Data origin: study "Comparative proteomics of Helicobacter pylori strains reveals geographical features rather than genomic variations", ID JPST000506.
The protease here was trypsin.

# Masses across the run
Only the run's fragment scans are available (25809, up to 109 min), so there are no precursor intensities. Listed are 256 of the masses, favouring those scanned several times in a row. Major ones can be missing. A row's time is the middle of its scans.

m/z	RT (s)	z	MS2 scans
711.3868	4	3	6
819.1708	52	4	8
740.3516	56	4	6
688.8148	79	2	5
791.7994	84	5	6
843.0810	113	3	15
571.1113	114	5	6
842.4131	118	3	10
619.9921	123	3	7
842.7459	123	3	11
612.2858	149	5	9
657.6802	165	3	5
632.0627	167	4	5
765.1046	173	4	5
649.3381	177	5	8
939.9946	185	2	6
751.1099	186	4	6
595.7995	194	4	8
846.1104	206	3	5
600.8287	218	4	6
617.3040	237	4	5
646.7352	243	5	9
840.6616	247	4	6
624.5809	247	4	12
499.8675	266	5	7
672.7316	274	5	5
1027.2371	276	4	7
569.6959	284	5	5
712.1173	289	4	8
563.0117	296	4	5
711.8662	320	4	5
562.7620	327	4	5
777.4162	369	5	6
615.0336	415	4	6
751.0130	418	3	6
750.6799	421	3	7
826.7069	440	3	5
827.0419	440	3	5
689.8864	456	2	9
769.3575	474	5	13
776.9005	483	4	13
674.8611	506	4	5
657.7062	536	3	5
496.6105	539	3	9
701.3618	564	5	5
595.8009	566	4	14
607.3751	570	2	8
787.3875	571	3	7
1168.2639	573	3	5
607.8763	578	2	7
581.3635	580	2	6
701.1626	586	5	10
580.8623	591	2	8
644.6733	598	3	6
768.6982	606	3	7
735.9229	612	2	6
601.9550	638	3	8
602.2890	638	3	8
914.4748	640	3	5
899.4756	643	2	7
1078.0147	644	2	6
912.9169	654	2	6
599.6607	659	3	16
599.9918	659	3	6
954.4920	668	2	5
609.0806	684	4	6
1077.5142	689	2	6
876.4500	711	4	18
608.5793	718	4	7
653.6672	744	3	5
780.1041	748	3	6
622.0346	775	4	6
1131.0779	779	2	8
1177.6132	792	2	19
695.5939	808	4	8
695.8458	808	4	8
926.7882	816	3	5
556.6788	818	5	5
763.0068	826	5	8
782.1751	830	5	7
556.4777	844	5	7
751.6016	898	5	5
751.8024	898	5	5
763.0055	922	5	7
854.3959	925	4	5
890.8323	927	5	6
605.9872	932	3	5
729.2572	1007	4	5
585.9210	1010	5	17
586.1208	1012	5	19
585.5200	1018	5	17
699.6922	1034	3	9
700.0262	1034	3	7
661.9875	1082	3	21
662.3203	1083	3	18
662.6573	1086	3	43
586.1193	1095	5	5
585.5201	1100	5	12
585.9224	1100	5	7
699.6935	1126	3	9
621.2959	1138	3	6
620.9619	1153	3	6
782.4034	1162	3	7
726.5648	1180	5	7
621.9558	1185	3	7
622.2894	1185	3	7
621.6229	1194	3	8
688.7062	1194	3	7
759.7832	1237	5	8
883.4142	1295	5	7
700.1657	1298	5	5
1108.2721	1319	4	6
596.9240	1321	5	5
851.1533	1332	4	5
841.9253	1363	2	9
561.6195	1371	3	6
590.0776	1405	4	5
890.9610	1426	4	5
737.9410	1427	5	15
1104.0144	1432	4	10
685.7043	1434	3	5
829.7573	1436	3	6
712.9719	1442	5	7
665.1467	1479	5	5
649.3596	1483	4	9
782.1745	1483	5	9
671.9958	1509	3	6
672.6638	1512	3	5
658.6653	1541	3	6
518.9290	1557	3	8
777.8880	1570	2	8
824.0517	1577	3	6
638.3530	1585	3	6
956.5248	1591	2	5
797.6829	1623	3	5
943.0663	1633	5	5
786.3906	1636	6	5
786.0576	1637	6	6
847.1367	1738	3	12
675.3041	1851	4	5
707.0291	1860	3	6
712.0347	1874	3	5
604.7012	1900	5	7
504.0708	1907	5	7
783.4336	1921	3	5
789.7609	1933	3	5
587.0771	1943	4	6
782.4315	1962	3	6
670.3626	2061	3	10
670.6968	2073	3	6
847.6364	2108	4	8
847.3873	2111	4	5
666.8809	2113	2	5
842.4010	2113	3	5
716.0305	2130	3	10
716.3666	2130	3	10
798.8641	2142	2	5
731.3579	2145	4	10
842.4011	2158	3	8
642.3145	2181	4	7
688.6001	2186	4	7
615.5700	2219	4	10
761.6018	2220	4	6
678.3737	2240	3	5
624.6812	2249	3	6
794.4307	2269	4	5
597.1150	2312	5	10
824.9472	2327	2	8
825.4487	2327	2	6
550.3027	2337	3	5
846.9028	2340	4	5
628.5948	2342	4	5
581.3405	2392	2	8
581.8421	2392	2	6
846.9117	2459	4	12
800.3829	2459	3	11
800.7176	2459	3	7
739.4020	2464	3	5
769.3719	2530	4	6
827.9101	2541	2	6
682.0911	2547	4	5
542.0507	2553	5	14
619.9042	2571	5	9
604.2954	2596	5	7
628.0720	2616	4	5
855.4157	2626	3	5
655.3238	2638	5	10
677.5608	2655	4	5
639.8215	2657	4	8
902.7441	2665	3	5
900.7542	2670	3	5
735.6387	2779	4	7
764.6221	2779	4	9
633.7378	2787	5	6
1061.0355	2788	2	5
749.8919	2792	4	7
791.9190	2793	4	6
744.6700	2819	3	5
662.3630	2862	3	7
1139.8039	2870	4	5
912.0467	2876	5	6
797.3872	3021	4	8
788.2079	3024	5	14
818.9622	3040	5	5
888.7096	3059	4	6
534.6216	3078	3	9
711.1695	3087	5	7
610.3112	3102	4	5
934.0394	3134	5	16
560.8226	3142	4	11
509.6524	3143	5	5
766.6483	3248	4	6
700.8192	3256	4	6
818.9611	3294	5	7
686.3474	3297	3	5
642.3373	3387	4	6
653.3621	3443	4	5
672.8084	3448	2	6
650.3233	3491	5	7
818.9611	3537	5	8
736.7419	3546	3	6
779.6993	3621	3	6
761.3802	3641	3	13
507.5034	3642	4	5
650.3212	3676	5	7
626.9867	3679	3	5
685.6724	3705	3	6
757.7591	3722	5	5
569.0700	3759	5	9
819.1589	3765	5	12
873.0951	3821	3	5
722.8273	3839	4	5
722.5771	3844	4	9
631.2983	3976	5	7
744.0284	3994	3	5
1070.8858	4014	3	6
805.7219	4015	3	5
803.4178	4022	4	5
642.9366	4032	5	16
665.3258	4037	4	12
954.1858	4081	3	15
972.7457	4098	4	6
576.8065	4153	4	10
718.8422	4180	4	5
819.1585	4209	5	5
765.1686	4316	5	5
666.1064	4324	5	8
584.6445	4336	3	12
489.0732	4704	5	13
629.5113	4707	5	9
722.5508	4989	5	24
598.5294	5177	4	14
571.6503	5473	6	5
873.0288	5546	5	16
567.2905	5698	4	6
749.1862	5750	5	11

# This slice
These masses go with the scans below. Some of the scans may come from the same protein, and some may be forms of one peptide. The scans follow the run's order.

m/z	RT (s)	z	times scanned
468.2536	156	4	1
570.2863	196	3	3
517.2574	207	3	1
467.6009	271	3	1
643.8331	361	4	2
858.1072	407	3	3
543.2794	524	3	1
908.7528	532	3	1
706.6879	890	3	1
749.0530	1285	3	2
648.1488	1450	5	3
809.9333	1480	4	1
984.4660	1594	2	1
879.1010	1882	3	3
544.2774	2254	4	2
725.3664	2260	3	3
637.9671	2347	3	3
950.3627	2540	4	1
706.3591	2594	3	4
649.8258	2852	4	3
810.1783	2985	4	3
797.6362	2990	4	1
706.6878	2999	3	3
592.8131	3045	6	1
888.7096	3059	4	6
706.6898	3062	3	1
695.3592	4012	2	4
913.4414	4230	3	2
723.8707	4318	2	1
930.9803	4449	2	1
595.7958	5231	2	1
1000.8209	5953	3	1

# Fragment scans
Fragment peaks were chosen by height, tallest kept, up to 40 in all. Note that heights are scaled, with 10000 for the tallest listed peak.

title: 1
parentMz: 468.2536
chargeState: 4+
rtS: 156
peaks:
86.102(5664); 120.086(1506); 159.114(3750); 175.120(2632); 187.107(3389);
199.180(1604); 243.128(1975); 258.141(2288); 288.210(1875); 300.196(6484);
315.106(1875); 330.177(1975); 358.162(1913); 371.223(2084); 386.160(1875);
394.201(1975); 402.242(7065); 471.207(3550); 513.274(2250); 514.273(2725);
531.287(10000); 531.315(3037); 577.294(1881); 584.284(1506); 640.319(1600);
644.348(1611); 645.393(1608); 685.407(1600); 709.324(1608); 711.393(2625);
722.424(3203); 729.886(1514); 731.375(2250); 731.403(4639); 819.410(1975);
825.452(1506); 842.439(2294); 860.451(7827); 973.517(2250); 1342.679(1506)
Possible identities:
- SVLIAGPC[+57.0215]VIESLENLR [0.99]
Source protein: 2-dehydro-3-deoxyphosphooctonate aldolase (kdsA, P56060)
Assigned peaks:
* 175.12 = y1
* 402.24 = y3
* 531.29 = y4
* 731.40 = y6
* 860.45 = y7
* 973.52 = y8
* 187.11 = b2
* 300.20 = b3
* 513.27 = y4-H2O
* 842.44 = y7-H2O
* 159.11 = a2

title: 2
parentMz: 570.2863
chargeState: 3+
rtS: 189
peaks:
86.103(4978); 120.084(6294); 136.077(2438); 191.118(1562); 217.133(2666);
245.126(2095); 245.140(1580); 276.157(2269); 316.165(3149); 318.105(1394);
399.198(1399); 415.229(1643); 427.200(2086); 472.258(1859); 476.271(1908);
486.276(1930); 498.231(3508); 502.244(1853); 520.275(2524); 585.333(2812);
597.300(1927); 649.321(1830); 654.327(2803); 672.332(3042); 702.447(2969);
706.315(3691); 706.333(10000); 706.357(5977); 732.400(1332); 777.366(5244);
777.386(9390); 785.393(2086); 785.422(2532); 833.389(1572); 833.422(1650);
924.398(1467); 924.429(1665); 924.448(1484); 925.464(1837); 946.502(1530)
Possible identities:
- EAPFAVGLFAGEMLEK [0.90]
Source protein: Phosphate acetyltransferase (EGM89_07815, A0AB74KL00)
Assigned peaks:
* 276.16 = y2
* 520.28 = y4
* 649.32 = y5
* 706.33 = y6
* 777.39 = y7
* 924.45 = y8
* 706.36 = y13²⁺
* 672.33 = b7
* 785.42 = b8
* 316.17 = y5-H2O²⁺
* 427.20 = b4-H2O
* 498.23 = b5-H2O
* 597.30 = b6-H2O
* 654.33 = b7-H2O
* 217.13 = internal-PF-CO
* 245.13 = internal-PF
* 472.26 = internal-PFAVG

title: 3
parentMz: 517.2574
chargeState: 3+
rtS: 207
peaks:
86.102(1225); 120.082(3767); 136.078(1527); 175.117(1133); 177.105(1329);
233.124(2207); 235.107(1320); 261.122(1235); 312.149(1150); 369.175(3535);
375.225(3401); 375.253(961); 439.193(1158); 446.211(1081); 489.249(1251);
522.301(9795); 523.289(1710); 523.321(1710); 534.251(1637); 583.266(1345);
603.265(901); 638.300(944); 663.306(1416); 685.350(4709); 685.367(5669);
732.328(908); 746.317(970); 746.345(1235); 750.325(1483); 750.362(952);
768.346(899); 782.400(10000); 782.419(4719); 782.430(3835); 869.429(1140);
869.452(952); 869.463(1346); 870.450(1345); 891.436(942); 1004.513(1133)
Possible identities:
- ESLGFFSPYFSLR [0.99]
Source protein: Uncharacterized protein (HPKE_08670, A0A7G1HMT2)
Assigned peaks:
* 175.12 = y1
* 522.30 = y4
* 685.37 = y5
* 782.42 = y6
* 869.45 = y7
* 534.25 = b5
* 768.35 = b7
* 312.15 = b3-H2O
* 369.18 = b4-H2O
* 663.31 = b6-H2O
* 439.19 = internal-GFFS
* 120.08 = F immonium
* 136.08 = Y immonium

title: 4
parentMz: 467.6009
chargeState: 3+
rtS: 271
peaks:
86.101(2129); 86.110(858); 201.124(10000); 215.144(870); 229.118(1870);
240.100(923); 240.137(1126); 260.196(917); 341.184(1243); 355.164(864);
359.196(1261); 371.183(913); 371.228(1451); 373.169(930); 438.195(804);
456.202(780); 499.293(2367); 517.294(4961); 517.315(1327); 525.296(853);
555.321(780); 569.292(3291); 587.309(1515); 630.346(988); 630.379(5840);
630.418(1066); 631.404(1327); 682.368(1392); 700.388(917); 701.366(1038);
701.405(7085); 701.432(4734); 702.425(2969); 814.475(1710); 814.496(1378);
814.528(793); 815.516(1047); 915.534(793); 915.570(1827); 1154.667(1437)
Possible identities:
- DIGSLTLALEQLK [0.99]
Source protein: Exodeoxyribonuclease 7 large subunit (xseA, O25039)
Assigned peaks:
* 260.20 = y2
* 517.29 = y4
* 630.38 = y5
* 701.43 = y6
* 814.50 = y7
* 915.53 = y8
* 229.12 = b2
* 373.17 = b4
* 587.31 = b6
* 700.39 = b7
* 371.23 = y3-NH3
* 499.29 = y4-H2O
* 1154.67 = y11-H2O
* 355.16 = b4-H2O
* 569.29 = b6-H2O
* 682.37 = b7-H2O
* 201.12 = a2

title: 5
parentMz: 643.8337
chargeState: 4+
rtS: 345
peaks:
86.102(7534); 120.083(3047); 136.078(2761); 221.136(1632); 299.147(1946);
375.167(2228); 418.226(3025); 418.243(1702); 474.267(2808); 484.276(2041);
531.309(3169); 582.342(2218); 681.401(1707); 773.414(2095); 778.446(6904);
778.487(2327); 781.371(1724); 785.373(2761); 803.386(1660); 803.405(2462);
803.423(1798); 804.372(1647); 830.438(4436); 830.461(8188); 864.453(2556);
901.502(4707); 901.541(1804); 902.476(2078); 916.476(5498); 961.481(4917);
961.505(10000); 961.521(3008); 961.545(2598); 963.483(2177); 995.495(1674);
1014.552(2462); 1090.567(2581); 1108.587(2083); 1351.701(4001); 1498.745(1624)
Possible identities:
- ASLDLSGHLTIENFLPYNLNNVK [0.90]
Source protein: Outer membrane protein (HK440_04060, A0AAE7AR21)
Assigned peaks:
* 474.27 = y4
* 864.45 = y7
* 961.51 = y8
* 781.37 = b8
* 995.50 = b10
* 1108.59 = b11
* 1351.70 = b13
* 1498.75 = b14
* 1090.57 = b11-H2O
* 375.17 = internal-PYN
* 120.08 = F immonium
* 136.08 = Y immonium
Another precursor seems to contribute: FTGVGGQGVLLAGEILAEAK (3+, m/z 644.02): y4 418.23, y5 531.31, b9 803.41, y8 830.46

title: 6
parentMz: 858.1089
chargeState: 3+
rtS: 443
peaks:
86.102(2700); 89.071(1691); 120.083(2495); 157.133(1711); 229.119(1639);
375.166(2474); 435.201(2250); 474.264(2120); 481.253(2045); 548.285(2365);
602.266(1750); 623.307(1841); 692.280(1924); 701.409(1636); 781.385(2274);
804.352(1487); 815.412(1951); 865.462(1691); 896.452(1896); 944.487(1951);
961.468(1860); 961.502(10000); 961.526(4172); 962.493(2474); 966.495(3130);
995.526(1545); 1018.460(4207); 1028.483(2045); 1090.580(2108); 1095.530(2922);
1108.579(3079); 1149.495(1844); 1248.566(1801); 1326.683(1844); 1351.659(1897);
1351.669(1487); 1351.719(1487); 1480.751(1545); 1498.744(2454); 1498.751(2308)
The same neutral mass as scan 5, in a different charge state, but 2 min later. Shared peaks include that scan's b8, b11, b14, y4 and y8.
Possible identities:
- ASLDLSGHLTIENFLPYNLNNVK [0.90]
Source protein: Outer membrane protein (HK440_04060, A0AAE7AR21)
Assigned peaks:
* 474.26 = y4
* 961.50 = y8
* 481.25 = y8²⁺
* 781.39 = b8
* 995.53 = b10
* 1108.58 = b11
* 1351.67 = b13
* 1498.75 = b14
* 229.12 = y4-NH3²⁺
* 944.49 = y8-NH3
* 1090.58 = b11-H2O
* 1480.75 = b14-H2O
* 375.17 = internal-PYN
* 120.08 = F immonium

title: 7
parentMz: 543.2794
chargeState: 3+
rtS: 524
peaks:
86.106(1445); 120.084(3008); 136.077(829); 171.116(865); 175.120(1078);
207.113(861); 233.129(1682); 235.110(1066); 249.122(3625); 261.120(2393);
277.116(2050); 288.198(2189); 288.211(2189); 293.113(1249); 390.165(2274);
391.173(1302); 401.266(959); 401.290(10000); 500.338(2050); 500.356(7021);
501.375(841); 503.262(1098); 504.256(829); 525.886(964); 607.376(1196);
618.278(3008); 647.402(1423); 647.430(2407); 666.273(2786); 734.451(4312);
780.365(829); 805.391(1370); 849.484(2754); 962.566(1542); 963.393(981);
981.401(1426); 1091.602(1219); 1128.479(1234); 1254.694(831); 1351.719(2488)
Possible identities:
- FEPYELDSFVLLR [0.99]
Source protein: a variant or close relative of GlutamylGlutaminyl-tRNA synthetase (gltX2, Q9ZLJ1)
Assigned peaks:
* 175.12 = y1
* 288.20 = y2
* 401.29 = y3
* 500.36 = y4
* 647.43 = y5
* 734.45 = y6
* 849.48 = y7
* 962.57 = y8
* 1091.60 = y9
* 1254.69 = y10
* 1351.72 = y11
* 277.12 = b2
* 666.27 = b5
* 981.40 = b8
* 1128.48 = b9
* 963.39 = b8-H2O
* 249.12 = a2
* 233.13 = internal-PY-CO
* 261.12 = internal-PY
* 293.11 = internal-YE
* 390.17 = internal-EPY
* 618.28 = internal-PYELD
* 136.08 = Y immonium

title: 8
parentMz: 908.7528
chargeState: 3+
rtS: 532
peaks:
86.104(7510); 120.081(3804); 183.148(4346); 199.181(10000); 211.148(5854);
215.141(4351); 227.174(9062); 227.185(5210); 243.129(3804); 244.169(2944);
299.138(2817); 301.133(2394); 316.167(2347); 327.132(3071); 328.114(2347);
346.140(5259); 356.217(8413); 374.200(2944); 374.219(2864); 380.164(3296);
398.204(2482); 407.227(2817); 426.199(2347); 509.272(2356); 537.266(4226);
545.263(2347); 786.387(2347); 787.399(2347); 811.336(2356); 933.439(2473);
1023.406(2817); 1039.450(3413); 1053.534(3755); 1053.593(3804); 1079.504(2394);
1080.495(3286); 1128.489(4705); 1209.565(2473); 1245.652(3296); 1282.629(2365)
Possible identities:
- ILELPIYYNC[+57.0215]YSDFFNQHYPK [0.90]
Source protein: Glycosyltransferase family 8 protein (F7218_07190, A0A7K1P2F0)
Assigned peaks:
* 407.23 = y3
* 786.39 = y6
* 1128.49 = y17²⁺
* 227.17 = b2
* 356.22 = b3
* 199.18 = a2
* 380.16 = internal-NQH
* 537.27 = internal-PIYY
* 811.34 = internal-PIYYNC[+57.0215]
* 120.08 = F immonium

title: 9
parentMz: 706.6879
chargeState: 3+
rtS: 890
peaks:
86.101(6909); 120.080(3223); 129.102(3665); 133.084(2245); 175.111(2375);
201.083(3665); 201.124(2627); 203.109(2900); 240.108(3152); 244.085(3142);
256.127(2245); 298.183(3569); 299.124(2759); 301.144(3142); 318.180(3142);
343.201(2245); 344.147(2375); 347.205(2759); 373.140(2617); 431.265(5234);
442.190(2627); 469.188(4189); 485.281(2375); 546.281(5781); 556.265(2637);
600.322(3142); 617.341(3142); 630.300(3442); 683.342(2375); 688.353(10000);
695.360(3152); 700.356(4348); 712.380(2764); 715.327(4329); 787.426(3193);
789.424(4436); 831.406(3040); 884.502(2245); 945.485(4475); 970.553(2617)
Possible identities:
- QDELLLEAFNSAVAAN[+0.9840]IGNK [0.90]
Source protein: Adhesin (alpA, A0PAR8)
Assigned peaks:
* 318.18 = y3
* 431.27 = y4
* 546.28 = y5
* 688.35 = y7
* 787.43 = y8
* 945.49 = y10
* 373.14 = b3
* 712.38 = b6
* 129.10 = y1-H2O
* 301.14 = y3-NH3
* 469.19 = b4-NH3
* 695.36 = b6-NH3
* 120.08 = F immonium

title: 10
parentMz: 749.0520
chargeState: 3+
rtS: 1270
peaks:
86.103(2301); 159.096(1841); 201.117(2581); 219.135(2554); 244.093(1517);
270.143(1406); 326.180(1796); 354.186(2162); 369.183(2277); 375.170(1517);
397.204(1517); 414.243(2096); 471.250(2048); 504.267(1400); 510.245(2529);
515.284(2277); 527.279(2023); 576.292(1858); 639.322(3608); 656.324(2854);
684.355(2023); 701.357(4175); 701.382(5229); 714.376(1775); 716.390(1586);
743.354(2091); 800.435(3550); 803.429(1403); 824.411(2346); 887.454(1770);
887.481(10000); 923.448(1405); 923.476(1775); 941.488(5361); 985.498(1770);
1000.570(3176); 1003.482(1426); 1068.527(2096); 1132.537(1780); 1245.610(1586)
Possible identities:
- LPSKEELMGM[+15.9949]LLSVWTAPAR [0.75]
- LPSKEELM[+15.9949]GMLLSVWTAPAR [0.10]
Source protein: Large ribosomal subunit protein uL10 (rplJ, P56036)
Assigned peaks for the leading candidate:
* 414.24 = y4
* 515.28 = y5
* 701.38 = y6
* 800.44 = y7
* 887.48 = y8
* 1000.57 = y9
* 684.36 = b6
* 985.50 = b9
* 1132.54 = b10
* 1245.61 = b11
* 326.18 = y3-NH3
* 714.38 = b13-H2O²⁺
* 270.14 = internal-TAP

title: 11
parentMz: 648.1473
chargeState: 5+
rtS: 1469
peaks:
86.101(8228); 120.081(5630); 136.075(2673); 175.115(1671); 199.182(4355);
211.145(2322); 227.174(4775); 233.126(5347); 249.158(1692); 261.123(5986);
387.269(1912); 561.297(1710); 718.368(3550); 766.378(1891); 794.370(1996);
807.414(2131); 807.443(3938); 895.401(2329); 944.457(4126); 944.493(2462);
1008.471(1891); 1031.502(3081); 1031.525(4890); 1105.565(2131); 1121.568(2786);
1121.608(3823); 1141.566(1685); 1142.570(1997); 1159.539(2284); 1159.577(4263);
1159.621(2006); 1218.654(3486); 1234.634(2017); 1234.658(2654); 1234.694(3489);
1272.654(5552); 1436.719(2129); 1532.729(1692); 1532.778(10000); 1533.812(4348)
Possible identities:
- ILLTGNSHGVELPLIFPYIQSHYQEVLR [0.90]
Source protein: a variant or close relative of GlutamylGlutaminyl-tRNA synthetase (gltX2, Q9ZLJ1)
Assigned peaks:
* 387.27 = y3
* 807.44 = y6
* 944.49 = y7
* 1031.53 = y8
* 1159.58 = y9
* 1272.65 = y10
* 718.37 = y11²⁺
* 1532.78 = y12
* 227.17 = b2
* 1121.61 = b11
* 561.30 = b11²⁺
* 1234.69 = b12
* 1141.57 = y9-H2O
* 1142.57 = y9-NH3
* 199.18 = a2
* 211.15 = internal-LP
* 233.13 = internal-PY-CO
* 261.12 = internal-PY
* 120.08 = F immonium
* 136.08 = Y immonium

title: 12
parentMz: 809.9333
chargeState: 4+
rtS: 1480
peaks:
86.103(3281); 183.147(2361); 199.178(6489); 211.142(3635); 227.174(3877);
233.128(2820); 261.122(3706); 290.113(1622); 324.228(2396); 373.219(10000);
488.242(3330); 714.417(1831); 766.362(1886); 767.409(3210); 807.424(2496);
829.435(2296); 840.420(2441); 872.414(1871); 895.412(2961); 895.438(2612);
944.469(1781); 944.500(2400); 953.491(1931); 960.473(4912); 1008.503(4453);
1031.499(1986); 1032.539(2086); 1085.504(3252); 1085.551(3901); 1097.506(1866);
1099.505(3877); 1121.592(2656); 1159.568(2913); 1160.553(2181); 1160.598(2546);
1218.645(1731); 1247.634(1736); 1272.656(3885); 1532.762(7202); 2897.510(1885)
Same neutral mass as scan 11, in a different charge state and at about the same time. Shared peaks include scan 11's b2, b11, y6, y7, y9, y10 and y12.
Possible identities:
- ILLTGNSHGVELPLIFPYIQSHYQEVLR [0.90]
Source protein: a variant or close relative of GlutamylGlutaminyl-tRNA synthetase (gltX2, Q9ZLJ1)
Assigned peaks:
* 807.42 = y6
* 944.50 = y7
* 1031.50 = y8
* 1159.57 = y9
* 1272.66 = y10
* 1532.76 = y12
* 840.42 = y13²⁺
* 953.49 = y15²⁺
* 2897.51 = y25
* 227.17 = b2
* 1121.59 = b11
* 199.18 = a2

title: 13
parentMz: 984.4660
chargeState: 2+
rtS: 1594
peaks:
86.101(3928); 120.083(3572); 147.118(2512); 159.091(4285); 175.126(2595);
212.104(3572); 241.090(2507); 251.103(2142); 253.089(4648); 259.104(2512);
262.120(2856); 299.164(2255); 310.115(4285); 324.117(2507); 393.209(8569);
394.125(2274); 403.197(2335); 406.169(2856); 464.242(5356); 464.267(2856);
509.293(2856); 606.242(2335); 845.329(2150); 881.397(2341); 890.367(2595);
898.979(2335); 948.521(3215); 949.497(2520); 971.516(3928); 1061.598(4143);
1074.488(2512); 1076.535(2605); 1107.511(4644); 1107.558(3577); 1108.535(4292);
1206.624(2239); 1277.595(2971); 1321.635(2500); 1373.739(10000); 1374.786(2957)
Possible identities:
- [+57.0215]-NSFLQDVPYWMLQNR [0.35]
Source protein: Tumor necrosis factor alpha-inducing protein (F7218_05740, A0A7K1P0X1), if the peptide is right
Assigned peaks:
* 1107.56 = y8
* 1206.62 = y9
* 1321.64 = y10
* 259.10 = b2
* 406.17 = b3
* 241.09 = b2-H2O
* 120.08 = F immonium
* 159.09 = W immonium

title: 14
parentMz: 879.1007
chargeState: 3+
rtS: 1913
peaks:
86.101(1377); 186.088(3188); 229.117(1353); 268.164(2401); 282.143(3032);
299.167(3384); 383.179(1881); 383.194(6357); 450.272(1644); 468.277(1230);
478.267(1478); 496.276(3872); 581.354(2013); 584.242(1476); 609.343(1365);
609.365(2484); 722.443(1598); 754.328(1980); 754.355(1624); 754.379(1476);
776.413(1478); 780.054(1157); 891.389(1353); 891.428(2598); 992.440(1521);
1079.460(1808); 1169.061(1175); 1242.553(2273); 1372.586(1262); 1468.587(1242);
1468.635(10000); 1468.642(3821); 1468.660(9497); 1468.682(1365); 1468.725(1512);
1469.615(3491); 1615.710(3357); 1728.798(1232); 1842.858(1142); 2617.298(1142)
Possible identities:
- QGLPGLDLIIFPEYSTHGIMYDR [0.90]
Source protein: Aliphatic amidase (amiE, O25067)
Assigned peaks:
* 584.24 = y4
* 754.36 = y6
* 891.43 = y7
* 1242.55 = y10
* 1468.66 = y12
* 1615.71 = y13
* 1728.80 = y14
* 1169.06 = y20²⁺
* 186.09 = b2
* 299.17 = b3
* 282.14 = b3-NH3
* 268.16 = internal-GLP
* 383.19 = internal-PGLD
* 496.28 = internal-PGLDL

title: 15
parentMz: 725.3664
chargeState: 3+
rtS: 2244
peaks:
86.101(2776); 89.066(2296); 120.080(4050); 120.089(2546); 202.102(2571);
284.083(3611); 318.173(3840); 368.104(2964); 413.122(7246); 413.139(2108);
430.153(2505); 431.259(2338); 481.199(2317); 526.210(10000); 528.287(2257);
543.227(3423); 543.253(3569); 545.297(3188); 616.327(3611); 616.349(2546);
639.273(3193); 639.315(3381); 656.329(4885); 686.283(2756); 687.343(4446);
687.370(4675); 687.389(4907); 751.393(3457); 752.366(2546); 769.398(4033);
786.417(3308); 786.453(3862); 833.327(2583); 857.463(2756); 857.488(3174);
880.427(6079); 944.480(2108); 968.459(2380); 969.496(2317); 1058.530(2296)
Possible identities:
- [+57.0215]-QDELLLEAFNSAVAANIGNK [0.40]
- QD[+57.0215]ELLLEAFNSAVAANIGNK [0.25]
- QDE[+57.0215]LLLEAFNSAVAANIGNK [0.10]
Source protein: Adhesin (alpA, A0PAR8), if the peptide is right
Assigned peaks for the leading candidate:
* 318.17 = y3
* 431.26 = y4
* 545.30 = y5
* 616.35 = y6
* 687.37 = y7
* 786.45 = y8
* 857.49 = y9
* 430.15 = b3
* 656.33 = b5
* 769.40 = b6
* 969.50 = b8
* 528.29 = y5-NH3
* 284.08 = b2-NH3
* 413.12 = b3-NH3
* 526.21 = b4-NH3
* 751.39 = b6-H2O
* 752.37 = b6-NH3
* 880.43 = b7-H2O
* 120.08 = F immonium

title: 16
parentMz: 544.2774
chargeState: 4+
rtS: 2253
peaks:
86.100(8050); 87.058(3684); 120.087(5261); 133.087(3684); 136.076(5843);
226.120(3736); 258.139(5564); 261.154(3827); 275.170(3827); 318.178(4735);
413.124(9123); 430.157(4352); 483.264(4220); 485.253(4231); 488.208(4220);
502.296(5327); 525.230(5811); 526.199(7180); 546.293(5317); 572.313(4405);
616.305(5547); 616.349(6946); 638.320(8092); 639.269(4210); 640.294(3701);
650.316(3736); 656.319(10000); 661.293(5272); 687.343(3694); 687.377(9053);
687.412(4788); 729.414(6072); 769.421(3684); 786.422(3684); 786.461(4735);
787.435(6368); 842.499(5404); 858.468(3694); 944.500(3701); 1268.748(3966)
Possible identities:
- [+57.0215]-QDELLLEAFNSAVAANIGNK [0.30]
Source protein: Adhesin (alpA, A0PAR8), if the peptide is right
Assigned peaks:
* 261.15 = y2
* 318.18 = y3
* 616.35 = y6
* 687.38 = y7
* 786.46 = y8
* 944.50 = y10
* 430.16 = b3
* 656.32 = b5
* 769.42 = b6
* 413.12 = b3-NH3
* 525.23 = b4-H2O
* 638.32 = b5-H2O

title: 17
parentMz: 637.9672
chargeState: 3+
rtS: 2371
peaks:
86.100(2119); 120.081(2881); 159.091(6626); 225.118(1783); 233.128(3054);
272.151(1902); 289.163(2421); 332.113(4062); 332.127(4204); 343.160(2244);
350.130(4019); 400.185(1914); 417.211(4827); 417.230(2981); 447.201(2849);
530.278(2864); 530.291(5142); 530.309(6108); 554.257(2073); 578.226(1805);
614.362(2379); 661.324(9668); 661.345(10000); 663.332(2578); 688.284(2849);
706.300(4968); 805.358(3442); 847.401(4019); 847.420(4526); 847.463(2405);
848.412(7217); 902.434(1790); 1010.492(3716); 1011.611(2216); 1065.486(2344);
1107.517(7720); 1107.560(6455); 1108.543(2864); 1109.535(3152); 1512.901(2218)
Possible identities:
- N[+0.9840]SFLQDVPYWMLQNR [0.98]
Source protein: Tumor necrosis factor alpha-inducing protein (F7218_05740, A0A7K1P0X1)
Assigned peaks:
* 289.16 = y2
* 530.31 = y4
* 661.35 = y5
* 847.42 = y6
* 1010.49 = y7
* 1107.56 = y8
* 661.32 = y10²⁺
* 350.13 = b3
* 706.30 = b6
* 805.36 = b7
* 902.43 = b8
* 1065.49 = b9
* 332.13 = b3-H2O
* 688.28 = b6-H2O
* 343.16 = internal-QDV
* 447.20 = internal-PYW
* 120.08 = F immonium
* 159.09 = W immonium

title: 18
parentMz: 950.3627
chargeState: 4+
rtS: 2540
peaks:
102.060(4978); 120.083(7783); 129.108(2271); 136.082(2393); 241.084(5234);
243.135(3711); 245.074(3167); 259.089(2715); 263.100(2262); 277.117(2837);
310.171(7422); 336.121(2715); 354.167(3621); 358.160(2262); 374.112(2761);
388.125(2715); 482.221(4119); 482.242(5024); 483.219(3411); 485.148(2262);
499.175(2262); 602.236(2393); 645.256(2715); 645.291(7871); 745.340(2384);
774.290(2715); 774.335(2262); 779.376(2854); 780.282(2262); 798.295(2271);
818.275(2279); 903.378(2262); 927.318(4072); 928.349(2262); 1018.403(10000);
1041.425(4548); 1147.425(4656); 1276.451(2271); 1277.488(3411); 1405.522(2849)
Possible identities:
- M[+15.9949]KDYEDELEDFEEEELEGFEEEDEEYGDYK [0.90]
Source protein: Highly acidic protein (AA973_02895, A0A0B2EHZ0)
Assigned peaks:
* 310.17 = y2
* 482.22 = y4
* 645.29 = y5
* 774.34 = y6
* 903.38 = y7
* 1018.40 = y8
* 1147.43 = y9
* 1405.52 = y11
* 798.30 = b6
* 780.28 = b6-H2O
* 358.16 = internal-DEL
* 120.08 = F immonium

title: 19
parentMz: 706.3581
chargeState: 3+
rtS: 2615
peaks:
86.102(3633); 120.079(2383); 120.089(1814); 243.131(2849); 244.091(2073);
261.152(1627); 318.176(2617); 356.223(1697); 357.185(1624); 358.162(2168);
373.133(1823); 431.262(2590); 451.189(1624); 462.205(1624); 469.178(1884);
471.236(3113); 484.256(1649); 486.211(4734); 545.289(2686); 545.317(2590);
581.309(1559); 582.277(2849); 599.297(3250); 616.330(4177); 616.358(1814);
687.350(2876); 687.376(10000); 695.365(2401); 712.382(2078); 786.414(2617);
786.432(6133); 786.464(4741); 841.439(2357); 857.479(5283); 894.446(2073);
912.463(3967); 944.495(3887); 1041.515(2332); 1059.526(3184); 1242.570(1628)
Relative to scan 9, this peptide measures about 0.99 Da lighter. Recurring here: that scan's b3, b6, y3 and y4. Moved by the same mass: scan 9's y7 to 687.38, y8 to 786.43, y10 to 944.50.
Possible identities:
- QDELLLEAFNSAVAANIGNK [0.99]
Source protein: Adhesin (alpA, A0PAR8)
Assigned peaks:
* 261.15 = y2
* 318.18 = y3
* 431.26 = y4
* 616.33 = y6
* 687.38 = y7
* 786.43 = y8
* 857.48 = y9
* 944.50 = y10
* 244.09 = b2
* 373.13 = b3
* 486.21 = b4
* 599.30 = b5
* 712.38 = b6
* 841.44 = b7
* 912.46 = b8
* 1059.53 = b9
* 582.28 = b5-NH3
* 695.37 = b6-NH3
* 894.45 = b8-H2O
* 1041.52 = b9-H2O
* 1242.57 = b11-H2O
* 243.13 = internal-EL
* 120.08 = F immonium

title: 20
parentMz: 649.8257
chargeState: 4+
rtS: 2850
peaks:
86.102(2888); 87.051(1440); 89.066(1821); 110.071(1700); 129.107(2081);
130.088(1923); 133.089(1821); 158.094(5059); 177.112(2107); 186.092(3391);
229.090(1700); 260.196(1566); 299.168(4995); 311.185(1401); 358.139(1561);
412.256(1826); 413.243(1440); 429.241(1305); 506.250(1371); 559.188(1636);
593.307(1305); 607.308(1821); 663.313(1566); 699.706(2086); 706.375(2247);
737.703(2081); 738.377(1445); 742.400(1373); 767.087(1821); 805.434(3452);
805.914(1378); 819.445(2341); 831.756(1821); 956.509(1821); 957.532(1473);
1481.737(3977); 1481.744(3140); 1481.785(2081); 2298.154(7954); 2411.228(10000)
Possible identities: not identified

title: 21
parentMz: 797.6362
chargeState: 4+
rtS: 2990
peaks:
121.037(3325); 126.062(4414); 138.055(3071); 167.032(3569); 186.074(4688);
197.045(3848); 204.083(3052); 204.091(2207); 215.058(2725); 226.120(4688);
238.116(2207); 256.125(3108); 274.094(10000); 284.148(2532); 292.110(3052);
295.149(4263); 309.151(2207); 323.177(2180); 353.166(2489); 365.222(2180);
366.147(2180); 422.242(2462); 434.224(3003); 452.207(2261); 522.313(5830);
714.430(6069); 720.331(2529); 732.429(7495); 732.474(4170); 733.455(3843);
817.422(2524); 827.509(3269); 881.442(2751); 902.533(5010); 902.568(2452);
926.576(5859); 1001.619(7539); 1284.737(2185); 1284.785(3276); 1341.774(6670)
Possible identities: not identified

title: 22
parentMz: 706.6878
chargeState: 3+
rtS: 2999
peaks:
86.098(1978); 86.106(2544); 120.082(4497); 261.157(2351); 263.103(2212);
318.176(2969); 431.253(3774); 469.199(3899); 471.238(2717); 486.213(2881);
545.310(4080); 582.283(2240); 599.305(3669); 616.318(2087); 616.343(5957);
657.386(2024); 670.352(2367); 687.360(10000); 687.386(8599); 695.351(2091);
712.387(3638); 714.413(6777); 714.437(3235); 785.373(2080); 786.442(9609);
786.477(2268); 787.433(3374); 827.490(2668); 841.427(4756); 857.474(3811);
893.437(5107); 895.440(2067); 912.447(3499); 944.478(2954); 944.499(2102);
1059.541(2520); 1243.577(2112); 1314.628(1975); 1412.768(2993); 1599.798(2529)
Compared with scan 19, the neutral mass is about 0.99 Da heavier. The peaks in common include that scan's y2, y3, y4, y6, y7, y8, y9 and y10.
Possible identities:
- QDELLLEAFN[+0.9840]SAVAANIGNK [0.98]
Source protein: Adhesin (alpA, A0PAR8)
Assigned peaks:
* 261.16 = y2
* 318.18 = y3
* 431.25 = y4
* 545.31 = y5
* 616.34 = y6
* 687.39 = y7
* 786.44 = y8
* 857.47 = y9
* 944.50 = y10
* 486.21 = b4
* 599.31 = b5
* 712.39 = b6
* 841.43 = b7
* 1059.54 = b9
* 670.35 = y7-NH3
* 469.20 = b4-NH3
* 582.28 = b5-NH3
* 695.35 = b6-NH3
* 895.44 = b8-NH3
* 1243.58 = b11-H2O
* 1314.63 = b12-H2O
* 263.10 = internal-FN[+0.9840]
* 86.10 = L/I immonium
* 120.08 = F immonium

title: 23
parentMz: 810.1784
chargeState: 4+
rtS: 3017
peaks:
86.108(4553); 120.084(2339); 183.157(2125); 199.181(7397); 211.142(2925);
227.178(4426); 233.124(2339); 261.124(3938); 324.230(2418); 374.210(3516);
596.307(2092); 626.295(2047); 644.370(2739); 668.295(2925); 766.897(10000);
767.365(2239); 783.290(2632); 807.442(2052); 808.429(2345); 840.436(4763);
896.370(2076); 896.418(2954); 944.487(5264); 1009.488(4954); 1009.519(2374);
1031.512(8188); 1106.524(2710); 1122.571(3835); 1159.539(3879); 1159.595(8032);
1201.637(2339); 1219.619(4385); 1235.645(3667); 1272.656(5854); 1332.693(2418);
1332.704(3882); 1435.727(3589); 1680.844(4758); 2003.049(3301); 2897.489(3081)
Compared with scan 12, the neutral mass is about 0.98 Da heavier. The peaks in common include that scan's b2, y6, y7, y8, y10 and y13²⁺. Moved by the same mass: that scan's b11 to 1122.57.
Possible identities:
- ILLTGN[+0.9840]SHGVELPLIFPYIQSHYQEVLR [0.55]
Source protein: a variant or close relative of GlutamylGlutaminyl-tRNA synthetase (gltX2, Q9ZLJ1), if the peptide is right
Assigned peaks:
* 644.37 = y5
* 807.44 = y6
* 944.49 = y7
* 1031.51 = y8
* 1159.60 = y9
* 1272.66 = y10
* 1435.73 = y11
* 766.90 = y12²⁺
* 840.44 = y13²⁺
* 2003.05 = y16
* 227.18 = b2
* 1122.57 = b11
* 1235.65 = b12
* 1332.70 = b13
* 199.18 = a2
* 211.14 = internal-LP
* 261.12 = internal-PY
* 120.08 = F immonium

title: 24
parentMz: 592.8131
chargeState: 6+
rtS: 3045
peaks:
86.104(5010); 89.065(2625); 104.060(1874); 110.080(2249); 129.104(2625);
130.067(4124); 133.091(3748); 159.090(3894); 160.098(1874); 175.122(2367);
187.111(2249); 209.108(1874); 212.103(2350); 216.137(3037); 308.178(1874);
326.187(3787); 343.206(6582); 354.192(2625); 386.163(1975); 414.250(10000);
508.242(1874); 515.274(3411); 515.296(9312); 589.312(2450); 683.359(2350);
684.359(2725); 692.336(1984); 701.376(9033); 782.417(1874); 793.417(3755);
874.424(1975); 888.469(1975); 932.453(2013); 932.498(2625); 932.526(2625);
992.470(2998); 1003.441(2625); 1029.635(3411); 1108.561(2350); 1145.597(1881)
Possible identities:
- ESVSVAHVEAVSKLPSKEELMGMLLSVWTAPAR [0.60]
Source protein: Large ribosomal subunit protein uL10 (rplJ, P56036), if the peptide is right
Assigned peaks:
* 175.12 = y1
* 343.21 = y3
* 414.25 = y4
* 515.30 = y5
* 701.38 = y6
* 1108.56 = b11
* 326.19 = y3-NH3
* 683.36 = y6-H2O
* 684.36 = y6-NH3
* 782.42 = y7-H2O
* 692.34 = b7-H2O
* 1145.60 = b22-H2O²⁺
* 187.11 = internal-SV
* 216.14 = internal-SK
* 159.09 = W immonium

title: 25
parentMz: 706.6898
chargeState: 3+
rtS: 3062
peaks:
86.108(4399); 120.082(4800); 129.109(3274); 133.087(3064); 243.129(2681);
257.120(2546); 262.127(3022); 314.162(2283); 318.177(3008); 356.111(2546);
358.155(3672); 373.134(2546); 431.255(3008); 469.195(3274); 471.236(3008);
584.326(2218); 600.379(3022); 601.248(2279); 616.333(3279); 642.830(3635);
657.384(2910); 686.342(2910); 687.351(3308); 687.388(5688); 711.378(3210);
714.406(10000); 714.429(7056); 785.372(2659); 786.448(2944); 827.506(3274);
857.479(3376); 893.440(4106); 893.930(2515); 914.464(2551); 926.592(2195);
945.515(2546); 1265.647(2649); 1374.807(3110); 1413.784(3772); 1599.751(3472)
Possible identities:
- QDELLLEAFNSAVAANIGNK isolated at M+1 [0.55]
- QDELLLEAFN[+0.9840]SAVAANIGNK [0.30]
Source protein: Adhesin (alpA, A0PAR8)
Assigned peaks for the leading candidate:
* 318.18 = y3
* 431.26 = y4
* 616.33 = y6
* 687.39 = y7
* 786.45 = y8
* 857.48 = y9
* 373.13 = b3
* 356.11 = b3-NH3
* 469.20 = b4-NH3
* 120.08 = F immonium

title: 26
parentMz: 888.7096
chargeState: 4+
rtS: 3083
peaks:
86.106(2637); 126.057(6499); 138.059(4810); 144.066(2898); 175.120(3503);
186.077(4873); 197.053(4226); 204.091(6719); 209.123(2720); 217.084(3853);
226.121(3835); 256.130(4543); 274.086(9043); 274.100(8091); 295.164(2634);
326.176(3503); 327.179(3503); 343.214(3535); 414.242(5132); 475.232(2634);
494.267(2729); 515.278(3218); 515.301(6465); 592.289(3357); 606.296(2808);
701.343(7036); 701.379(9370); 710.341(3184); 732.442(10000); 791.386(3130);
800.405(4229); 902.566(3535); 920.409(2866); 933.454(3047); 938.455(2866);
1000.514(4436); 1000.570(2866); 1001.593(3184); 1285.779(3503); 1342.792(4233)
Possible identities:
- ESVSVAHVEAVSKLPSKEELMGMLLSVWTAPAR [0.90]
Source protein: Large ribosomal subunit protein uL10 (rplJ, P56036)
Assigned peaks:
* 175.12 = y1
* 343.21 = y3
* 414.24 = y4
* 515.30 = y5
* 701.38 = y6
* 1000.57 = y9
* 217.08 = b2
* 710.34 = b7
* 938.46 = b9
* 326.18 = y3-NH3

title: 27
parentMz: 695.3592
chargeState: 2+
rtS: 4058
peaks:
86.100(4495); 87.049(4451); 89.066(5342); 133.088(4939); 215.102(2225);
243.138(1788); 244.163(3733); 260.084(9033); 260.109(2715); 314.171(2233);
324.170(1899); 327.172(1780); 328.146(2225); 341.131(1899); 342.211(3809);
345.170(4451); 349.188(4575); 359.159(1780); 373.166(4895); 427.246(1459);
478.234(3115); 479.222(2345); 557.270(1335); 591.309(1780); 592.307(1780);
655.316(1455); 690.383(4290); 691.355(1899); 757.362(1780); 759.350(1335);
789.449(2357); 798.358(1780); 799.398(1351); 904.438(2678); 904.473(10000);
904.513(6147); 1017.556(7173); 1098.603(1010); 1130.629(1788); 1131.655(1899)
Possible identities:
- SGDLIDVVLEMAK [0.99]
Source protein: a variant or close relative of Universal stress protein HP_0031 (HP_0031, P64649)
Assigned peaks:
* 349.19 = y3
* 478.23 = y4
* 591.31 = y5
* 690.38 = y6
* 789.45 = y7
* 904.47 = y8
* 1017.56 = y9
* 1130.63 = y10
* 260.08 = b3
* 373.17 = b4
* 799.40 = b8
* 314.17 = internal-DVV

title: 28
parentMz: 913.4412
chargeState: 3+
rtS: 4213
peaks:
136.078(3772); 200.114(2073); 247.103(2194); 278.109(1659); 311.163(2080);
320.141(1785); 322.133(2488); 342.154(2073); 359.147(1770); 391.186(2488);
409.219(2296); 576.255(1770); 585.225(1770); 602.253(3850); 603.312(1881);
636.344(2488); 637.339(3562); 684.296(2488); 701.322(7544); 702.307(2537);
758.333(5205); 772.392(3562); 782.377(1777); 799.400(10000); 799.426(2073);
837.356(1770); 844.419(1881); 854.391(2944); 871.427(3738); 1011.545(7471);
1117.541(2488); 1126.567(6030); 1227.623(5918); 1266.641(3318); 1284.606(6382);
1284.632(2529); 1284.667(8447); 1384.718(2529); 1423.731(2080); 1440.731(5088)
Possible identities:
- [+57.0215]-STQNNVGLYTYGVGTDVLYNIFSR [0.60]
Source protein: Adhesin (alpA, A0PAR8), if the peptide is right
Assigned peaks:
* 409.22 = y3
* 636.34 = y5
* 799.40 = y6
* 1011.55 = y8
* 1126.57 = y9
* 1227.62 = y10
* 1284.67 = y11
* 1440.73 = y13
* 602.25 = b5
* 701.32 = b6
* 758.33 = b7
* 871.43 = b8
* 782.38 = y6-NH3
* 1266.64 = y11-H2O
* 1423.73 = y13-NH3
* 844.42 = y15-NH3²⁺
* 585.23 = b5-NH3
* 684.30 = b6-NH3
* 854.39 = b8-NH3
* 1117.54 = b10-H2O
* 278.11 = internal-YN
* 136.08 = Y immonium

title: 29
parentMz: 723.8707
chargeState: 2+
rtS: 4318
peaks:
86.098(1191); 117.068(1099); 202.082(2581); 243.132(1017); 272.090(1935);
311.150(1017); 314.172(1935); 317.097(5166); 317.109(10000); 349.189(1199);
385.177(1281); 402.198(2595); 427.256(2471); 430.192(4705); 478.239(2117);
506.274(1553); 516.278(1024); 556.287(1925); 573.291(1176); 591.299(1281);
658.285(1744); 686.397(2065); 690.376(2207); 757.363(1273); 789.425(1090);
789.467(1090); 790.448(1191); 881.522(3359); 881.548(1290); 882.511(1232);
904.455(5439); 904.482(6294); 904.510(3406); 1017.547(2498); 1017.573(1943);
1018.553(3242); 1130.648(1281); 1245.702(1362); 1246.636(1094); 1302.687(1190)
Against scan 27, the neutral mass is about 57.02 Da heavier. The peaks in common include that scan's y3, y4, y6, y7, y8, y9 and y10. Shifted by that mass: that scan's b3 to 317.11, b4 to 430.19.
Possible identities:
- [+57.0215]-SGDLIDVVLEMAK [0.85]
Source protein: a variant or close relative of Universal stress protein HP_0031 (HP_0031, P64649)
Assigned peaks:
* 349.19 = y3
* 478.24 = y4
* 690.38 = y6
* 789.47 = y7
* 904.48 = y8
* 1017.57 = y9
* 1130.65 = y10
* 1302.69 = y12
* 202.08 = b2
* 317.11 = b3
* 430.19 = b4
* 757.36 = b7
* 117.07 = a1
* 402.20 = a4
* 243.13 = internal-LE
* 314.17 = internal-DVV
* 427.26 = internal-IDVV
* 86.10 = L/I immonium

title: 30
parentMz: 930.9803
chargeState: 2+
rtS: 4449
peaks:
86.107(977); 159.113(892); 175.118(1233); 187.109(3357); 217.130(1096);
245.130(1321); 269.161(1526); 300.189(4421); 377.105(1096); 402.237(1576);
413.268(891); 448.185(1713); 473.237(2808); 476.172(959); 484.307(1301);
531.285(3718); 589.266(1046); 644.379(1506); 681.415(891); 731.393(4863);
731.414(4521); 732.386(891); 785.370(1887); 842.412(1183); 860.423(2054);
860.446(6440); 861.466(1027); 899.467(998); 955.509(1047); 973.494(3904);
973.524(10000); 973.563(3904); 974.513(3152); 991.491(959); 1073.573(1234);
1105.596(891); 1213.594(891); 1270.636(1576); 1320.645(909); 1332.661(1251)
Compared with scan 1, this peptide measures about 9.04 Da lighter. Recurring here: that scan's b2, b3, y1, y4, y6, y7 and y8.
Possible identities:
- SVLIAGPC[+47.9847]VIESLENLR [0.85]
Source protein: 2-dehydro-3-deoxyphosphooctonate aldolase (kdsA, P56060)
Assigned peaks:
* 175.12 = y1
* 531.29 = y4
* 644.38 = y5
* 731.41 = y6
* 860.45 = y7
* 973.52 = y8
* 1320.65 = y11
* 187.11 = b2
* 300.19 = b3
* 413.27 = b4
* 484.31 = b5
* 955.51 = y8-H2O
* 159.11 = a2

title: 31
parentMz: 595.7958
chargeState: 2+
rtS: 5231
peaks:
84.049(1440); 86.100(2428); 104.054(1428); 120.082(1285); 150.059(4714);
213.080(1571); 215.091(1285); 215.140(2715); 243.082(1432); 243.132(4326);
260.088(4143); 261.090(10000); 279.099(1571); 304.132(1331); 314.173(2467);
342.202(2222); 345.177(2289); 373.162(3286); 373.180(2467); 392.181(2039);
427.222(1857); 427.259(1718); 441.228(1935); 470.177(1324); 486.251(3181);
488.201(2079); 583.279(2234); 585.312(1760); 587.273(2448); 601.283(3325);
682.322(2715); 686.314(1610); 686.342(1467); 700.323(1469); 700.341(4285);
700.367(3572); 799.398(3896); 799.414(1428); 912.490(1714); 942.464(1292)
Relative to scan 27, this peptide measures about 199.13 Da lighter. Shared peaks include scan 27's b3, b4 and b8. Moved by the same mass: scan 27's y3 to 150.06 (y1 here), y4 to 279.10 (y2 here), y5 to 392.18 (y3 here).
Possible identities:
- SGDLIDVVLEM [0.99]
Source protein: a variant or close relative of Universal stress protein HP_0031 (HP_0031, P64649)
Assigned peaks:
* 150.06 = y1
* 279.10 = y2
* 392.18 = y3
* 260.09 = b3
* 373.16 = b4
* 486.25 = b5
* 601.28 = b6
* 700.34 = b7
* 799.41 = b8
* 912.49 = b9
* 261.09 = y2-H2O
* 583.28 = b6-H2O
* 345.18 = a4
* 215.14 = internal-LE-CO
* 243.13 = internal-LE
* 342.20 = internal-DLI
* 104.05 = M immonium

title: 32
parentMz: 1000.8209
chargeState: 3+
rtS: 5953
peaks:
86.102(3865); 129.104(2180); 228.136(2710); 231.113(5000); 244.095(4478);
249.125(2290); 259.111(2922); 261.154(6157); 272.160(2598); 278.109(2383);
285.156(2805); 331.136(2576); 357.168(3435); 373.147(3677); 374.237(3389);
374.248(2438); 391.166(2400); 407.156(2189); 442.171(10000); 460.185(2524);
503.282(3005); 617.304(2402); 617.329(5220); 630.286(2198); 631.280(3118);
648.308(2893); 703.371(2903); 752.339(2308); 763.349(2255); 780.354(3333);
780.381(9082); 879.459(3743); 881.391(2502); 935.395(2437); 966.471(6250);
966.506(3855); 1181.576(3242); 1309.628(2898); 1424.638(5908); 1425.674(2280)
Possible identities:
- EFNSAVFTGLVQGIIDQSQSVYNELNK [0.90]
Source protein: Adhesin (alpA, A0PAR8)
Assigned peaks:
* 261.15 = y2
* 374.24 = y3
* 503.28 = y4
* 617.33 = y5
* 780.38 = y6
* 879.46 = y7
* 966.51 = y8
* 1181.58 = y10
* 1309.63 = y11
* 1424.64 = y12
* 391.17 = b3
* 648.31 = b6
* 763.35 = y6-NH3
* 259.11 = b2-H2O
* 373.15 = b3-H2O
* 460.19 = b4-H2O
* 630.29 = b6-H2O
* 631.28 = b6-NH3
* 249.13 = a2
* 228.14 = internal-VQ
* 244.10 = internal-DQ
* 272.16 = internal-TGL
* 285.16 = internal-VQG
* 407.16 = internal-YNE

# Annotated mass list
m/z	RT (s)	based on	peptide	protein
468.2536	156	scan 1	SVLIAGPC[+57.0215]VIESLENLR	kdsA
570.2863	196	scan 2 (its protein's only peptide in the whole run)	EAPFAVGLFAGEMLEK	Phosphate acetyltransferase (A0AB74KL00) (rests on one peptide)
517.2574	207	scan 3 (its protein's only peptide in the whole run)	ESLGFFSPYFSLR	Uncharacterized protein (A0A7G1HMT2) (rests on one peptide)
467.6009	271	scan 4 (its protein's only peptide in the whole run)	DIGSLTLALEQLK	xseA (rests on one peptide)
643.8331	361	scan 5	ASLDLSGHLTIENFLPYNLNNVK	Outer membrane protein (A0AAE7AR21)
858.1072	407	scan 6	ASLDLSGHLTIENFLPYNLNNVK	Outer membrane protein (A0AAE7AR21)
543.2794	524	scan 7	FEPYELDSFVLLR	a variant or close relative of gltX2
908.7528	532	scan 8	ILELPIYYNC[+57.0215]YSDFFNQHYPK	Glycosyltransferase family 8 protein (A0A7K1P2F0)
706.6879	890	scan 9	QDELLLEAFNSAVAAN[+0.9840]IGNK	alpA
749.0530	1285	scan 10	LPSKEELMGM[+15.9949]LLSVWTAPAR (site uncertain)	rplJ
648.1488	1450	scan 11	ILLTGNSHGVELPLIFPYIQSHYQEVLR	a variant or close relative of gltX2
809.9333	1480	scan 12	ILLTGNSHGVELPLIFPYIQSHYQEVLR	a variant or close relative of gltX2
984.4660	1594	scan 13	[+57.0215]-NSFLQDVPYWMLQNR (only a guess)	Tumor necrosis factor alpha-inducing protein (A0A7K1P0X1), if the peptide is right
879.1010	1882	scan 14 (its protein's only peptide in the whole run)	QGLPGLDLIIFPEYSTHGIMYDR	amiE (rests on one peptide)
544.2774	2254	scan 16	[+57.0215]-QDELLLEAFNSAVAANIGNK (only a guess)	alpA, if the peptide is right
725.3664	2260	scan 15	[+57.0215]-QDELLLEAFNSAVAANIGNK (only a guess)	alpA, if the peptide is right
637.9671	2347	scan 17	N[+0.9840]SFLQDVPYWMLQNR	Tumor necrosis factor alpha-inducing protein (A0A7K1P0X1)
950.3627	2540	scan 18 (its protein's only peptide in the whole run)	M[+15.9949]KDYEDELEDFEEEELEGFEEEDEEYGDYK	Highly acidic protein (A0A0B2EHZ0) (rests on one peptide)
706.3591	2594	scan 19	QDELLLEAFNSAVAANIGNK	alpA
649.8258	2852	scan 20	no label	-
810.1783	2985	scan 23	ILLTGN[+0.9840]SHGVELPLIFPYIQSHYQEVLR (uncertain)	a variant or close relative of gltX2, if the peptide is right
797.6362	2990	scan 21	no label	-
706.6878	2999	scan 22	QDELLLEAFN[+0.9840]SAVAANIGNK	alpA
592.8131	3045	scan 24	ESVSVAHVEAVSKLPSKEELMGMLLSVWTAPAR (uncertain)	rplJ, if the peptide is right
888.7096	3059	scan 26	ESVSVAHVEAVSKLPSKEELMGMLLSVWTAPAR	rplJ
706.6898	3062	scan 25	QDELLLEAFNSAVAANIGNK isolated at M+1 (modification uncertain)	alpA
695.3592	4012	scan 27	SGDLIDVVLEMAK	a variant or close relative of HP_0031
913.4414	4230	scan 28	[+57.0215]-STQNNVGLYTYGVGTDVLYNIFSR (uncertain)	alpA, if the peptide is right
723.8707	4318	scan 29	[+57.0215]-SGDLIDVVLEMAK	a variant or close relative of HP_0031
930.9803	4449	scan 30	SVLIAGPC[+47.9847]VIESLENLR	kdsA
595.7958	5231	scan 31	SGDLIDVVLEM	a variant or close relative of HP_0031
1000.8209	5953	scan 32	EFNSAVFTGLVQGIIDQSQSVYNELNK	alpA

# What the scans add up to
- Scans 7, 11 and 12: 2 peptides of GlutamylGlutaminyl-tRNA synthetase (gltX2, Q9ZLJ1) or of its close relatives. Scan 23 may belong here too.
- Scans 9, 19, 22, 25 and 32: 2 peptides of Adhesin (alpA, A0PAR8). These scans cover residues 232-278 of its 517 residues. Scans 15, 16 and 28 may belong here too.
- Scans 10 and 26: 2 peptides of Large ribosomal subunit protein uL10 (rplJ, P56036). These scans cover residues 116-148 of its 164 residues. Scan 24 may belong here too.
- Scans 27, 29 and 31: 2 peptides of Universal stress protein HP_0031 (HP_0031, P64649) or of its close relatives.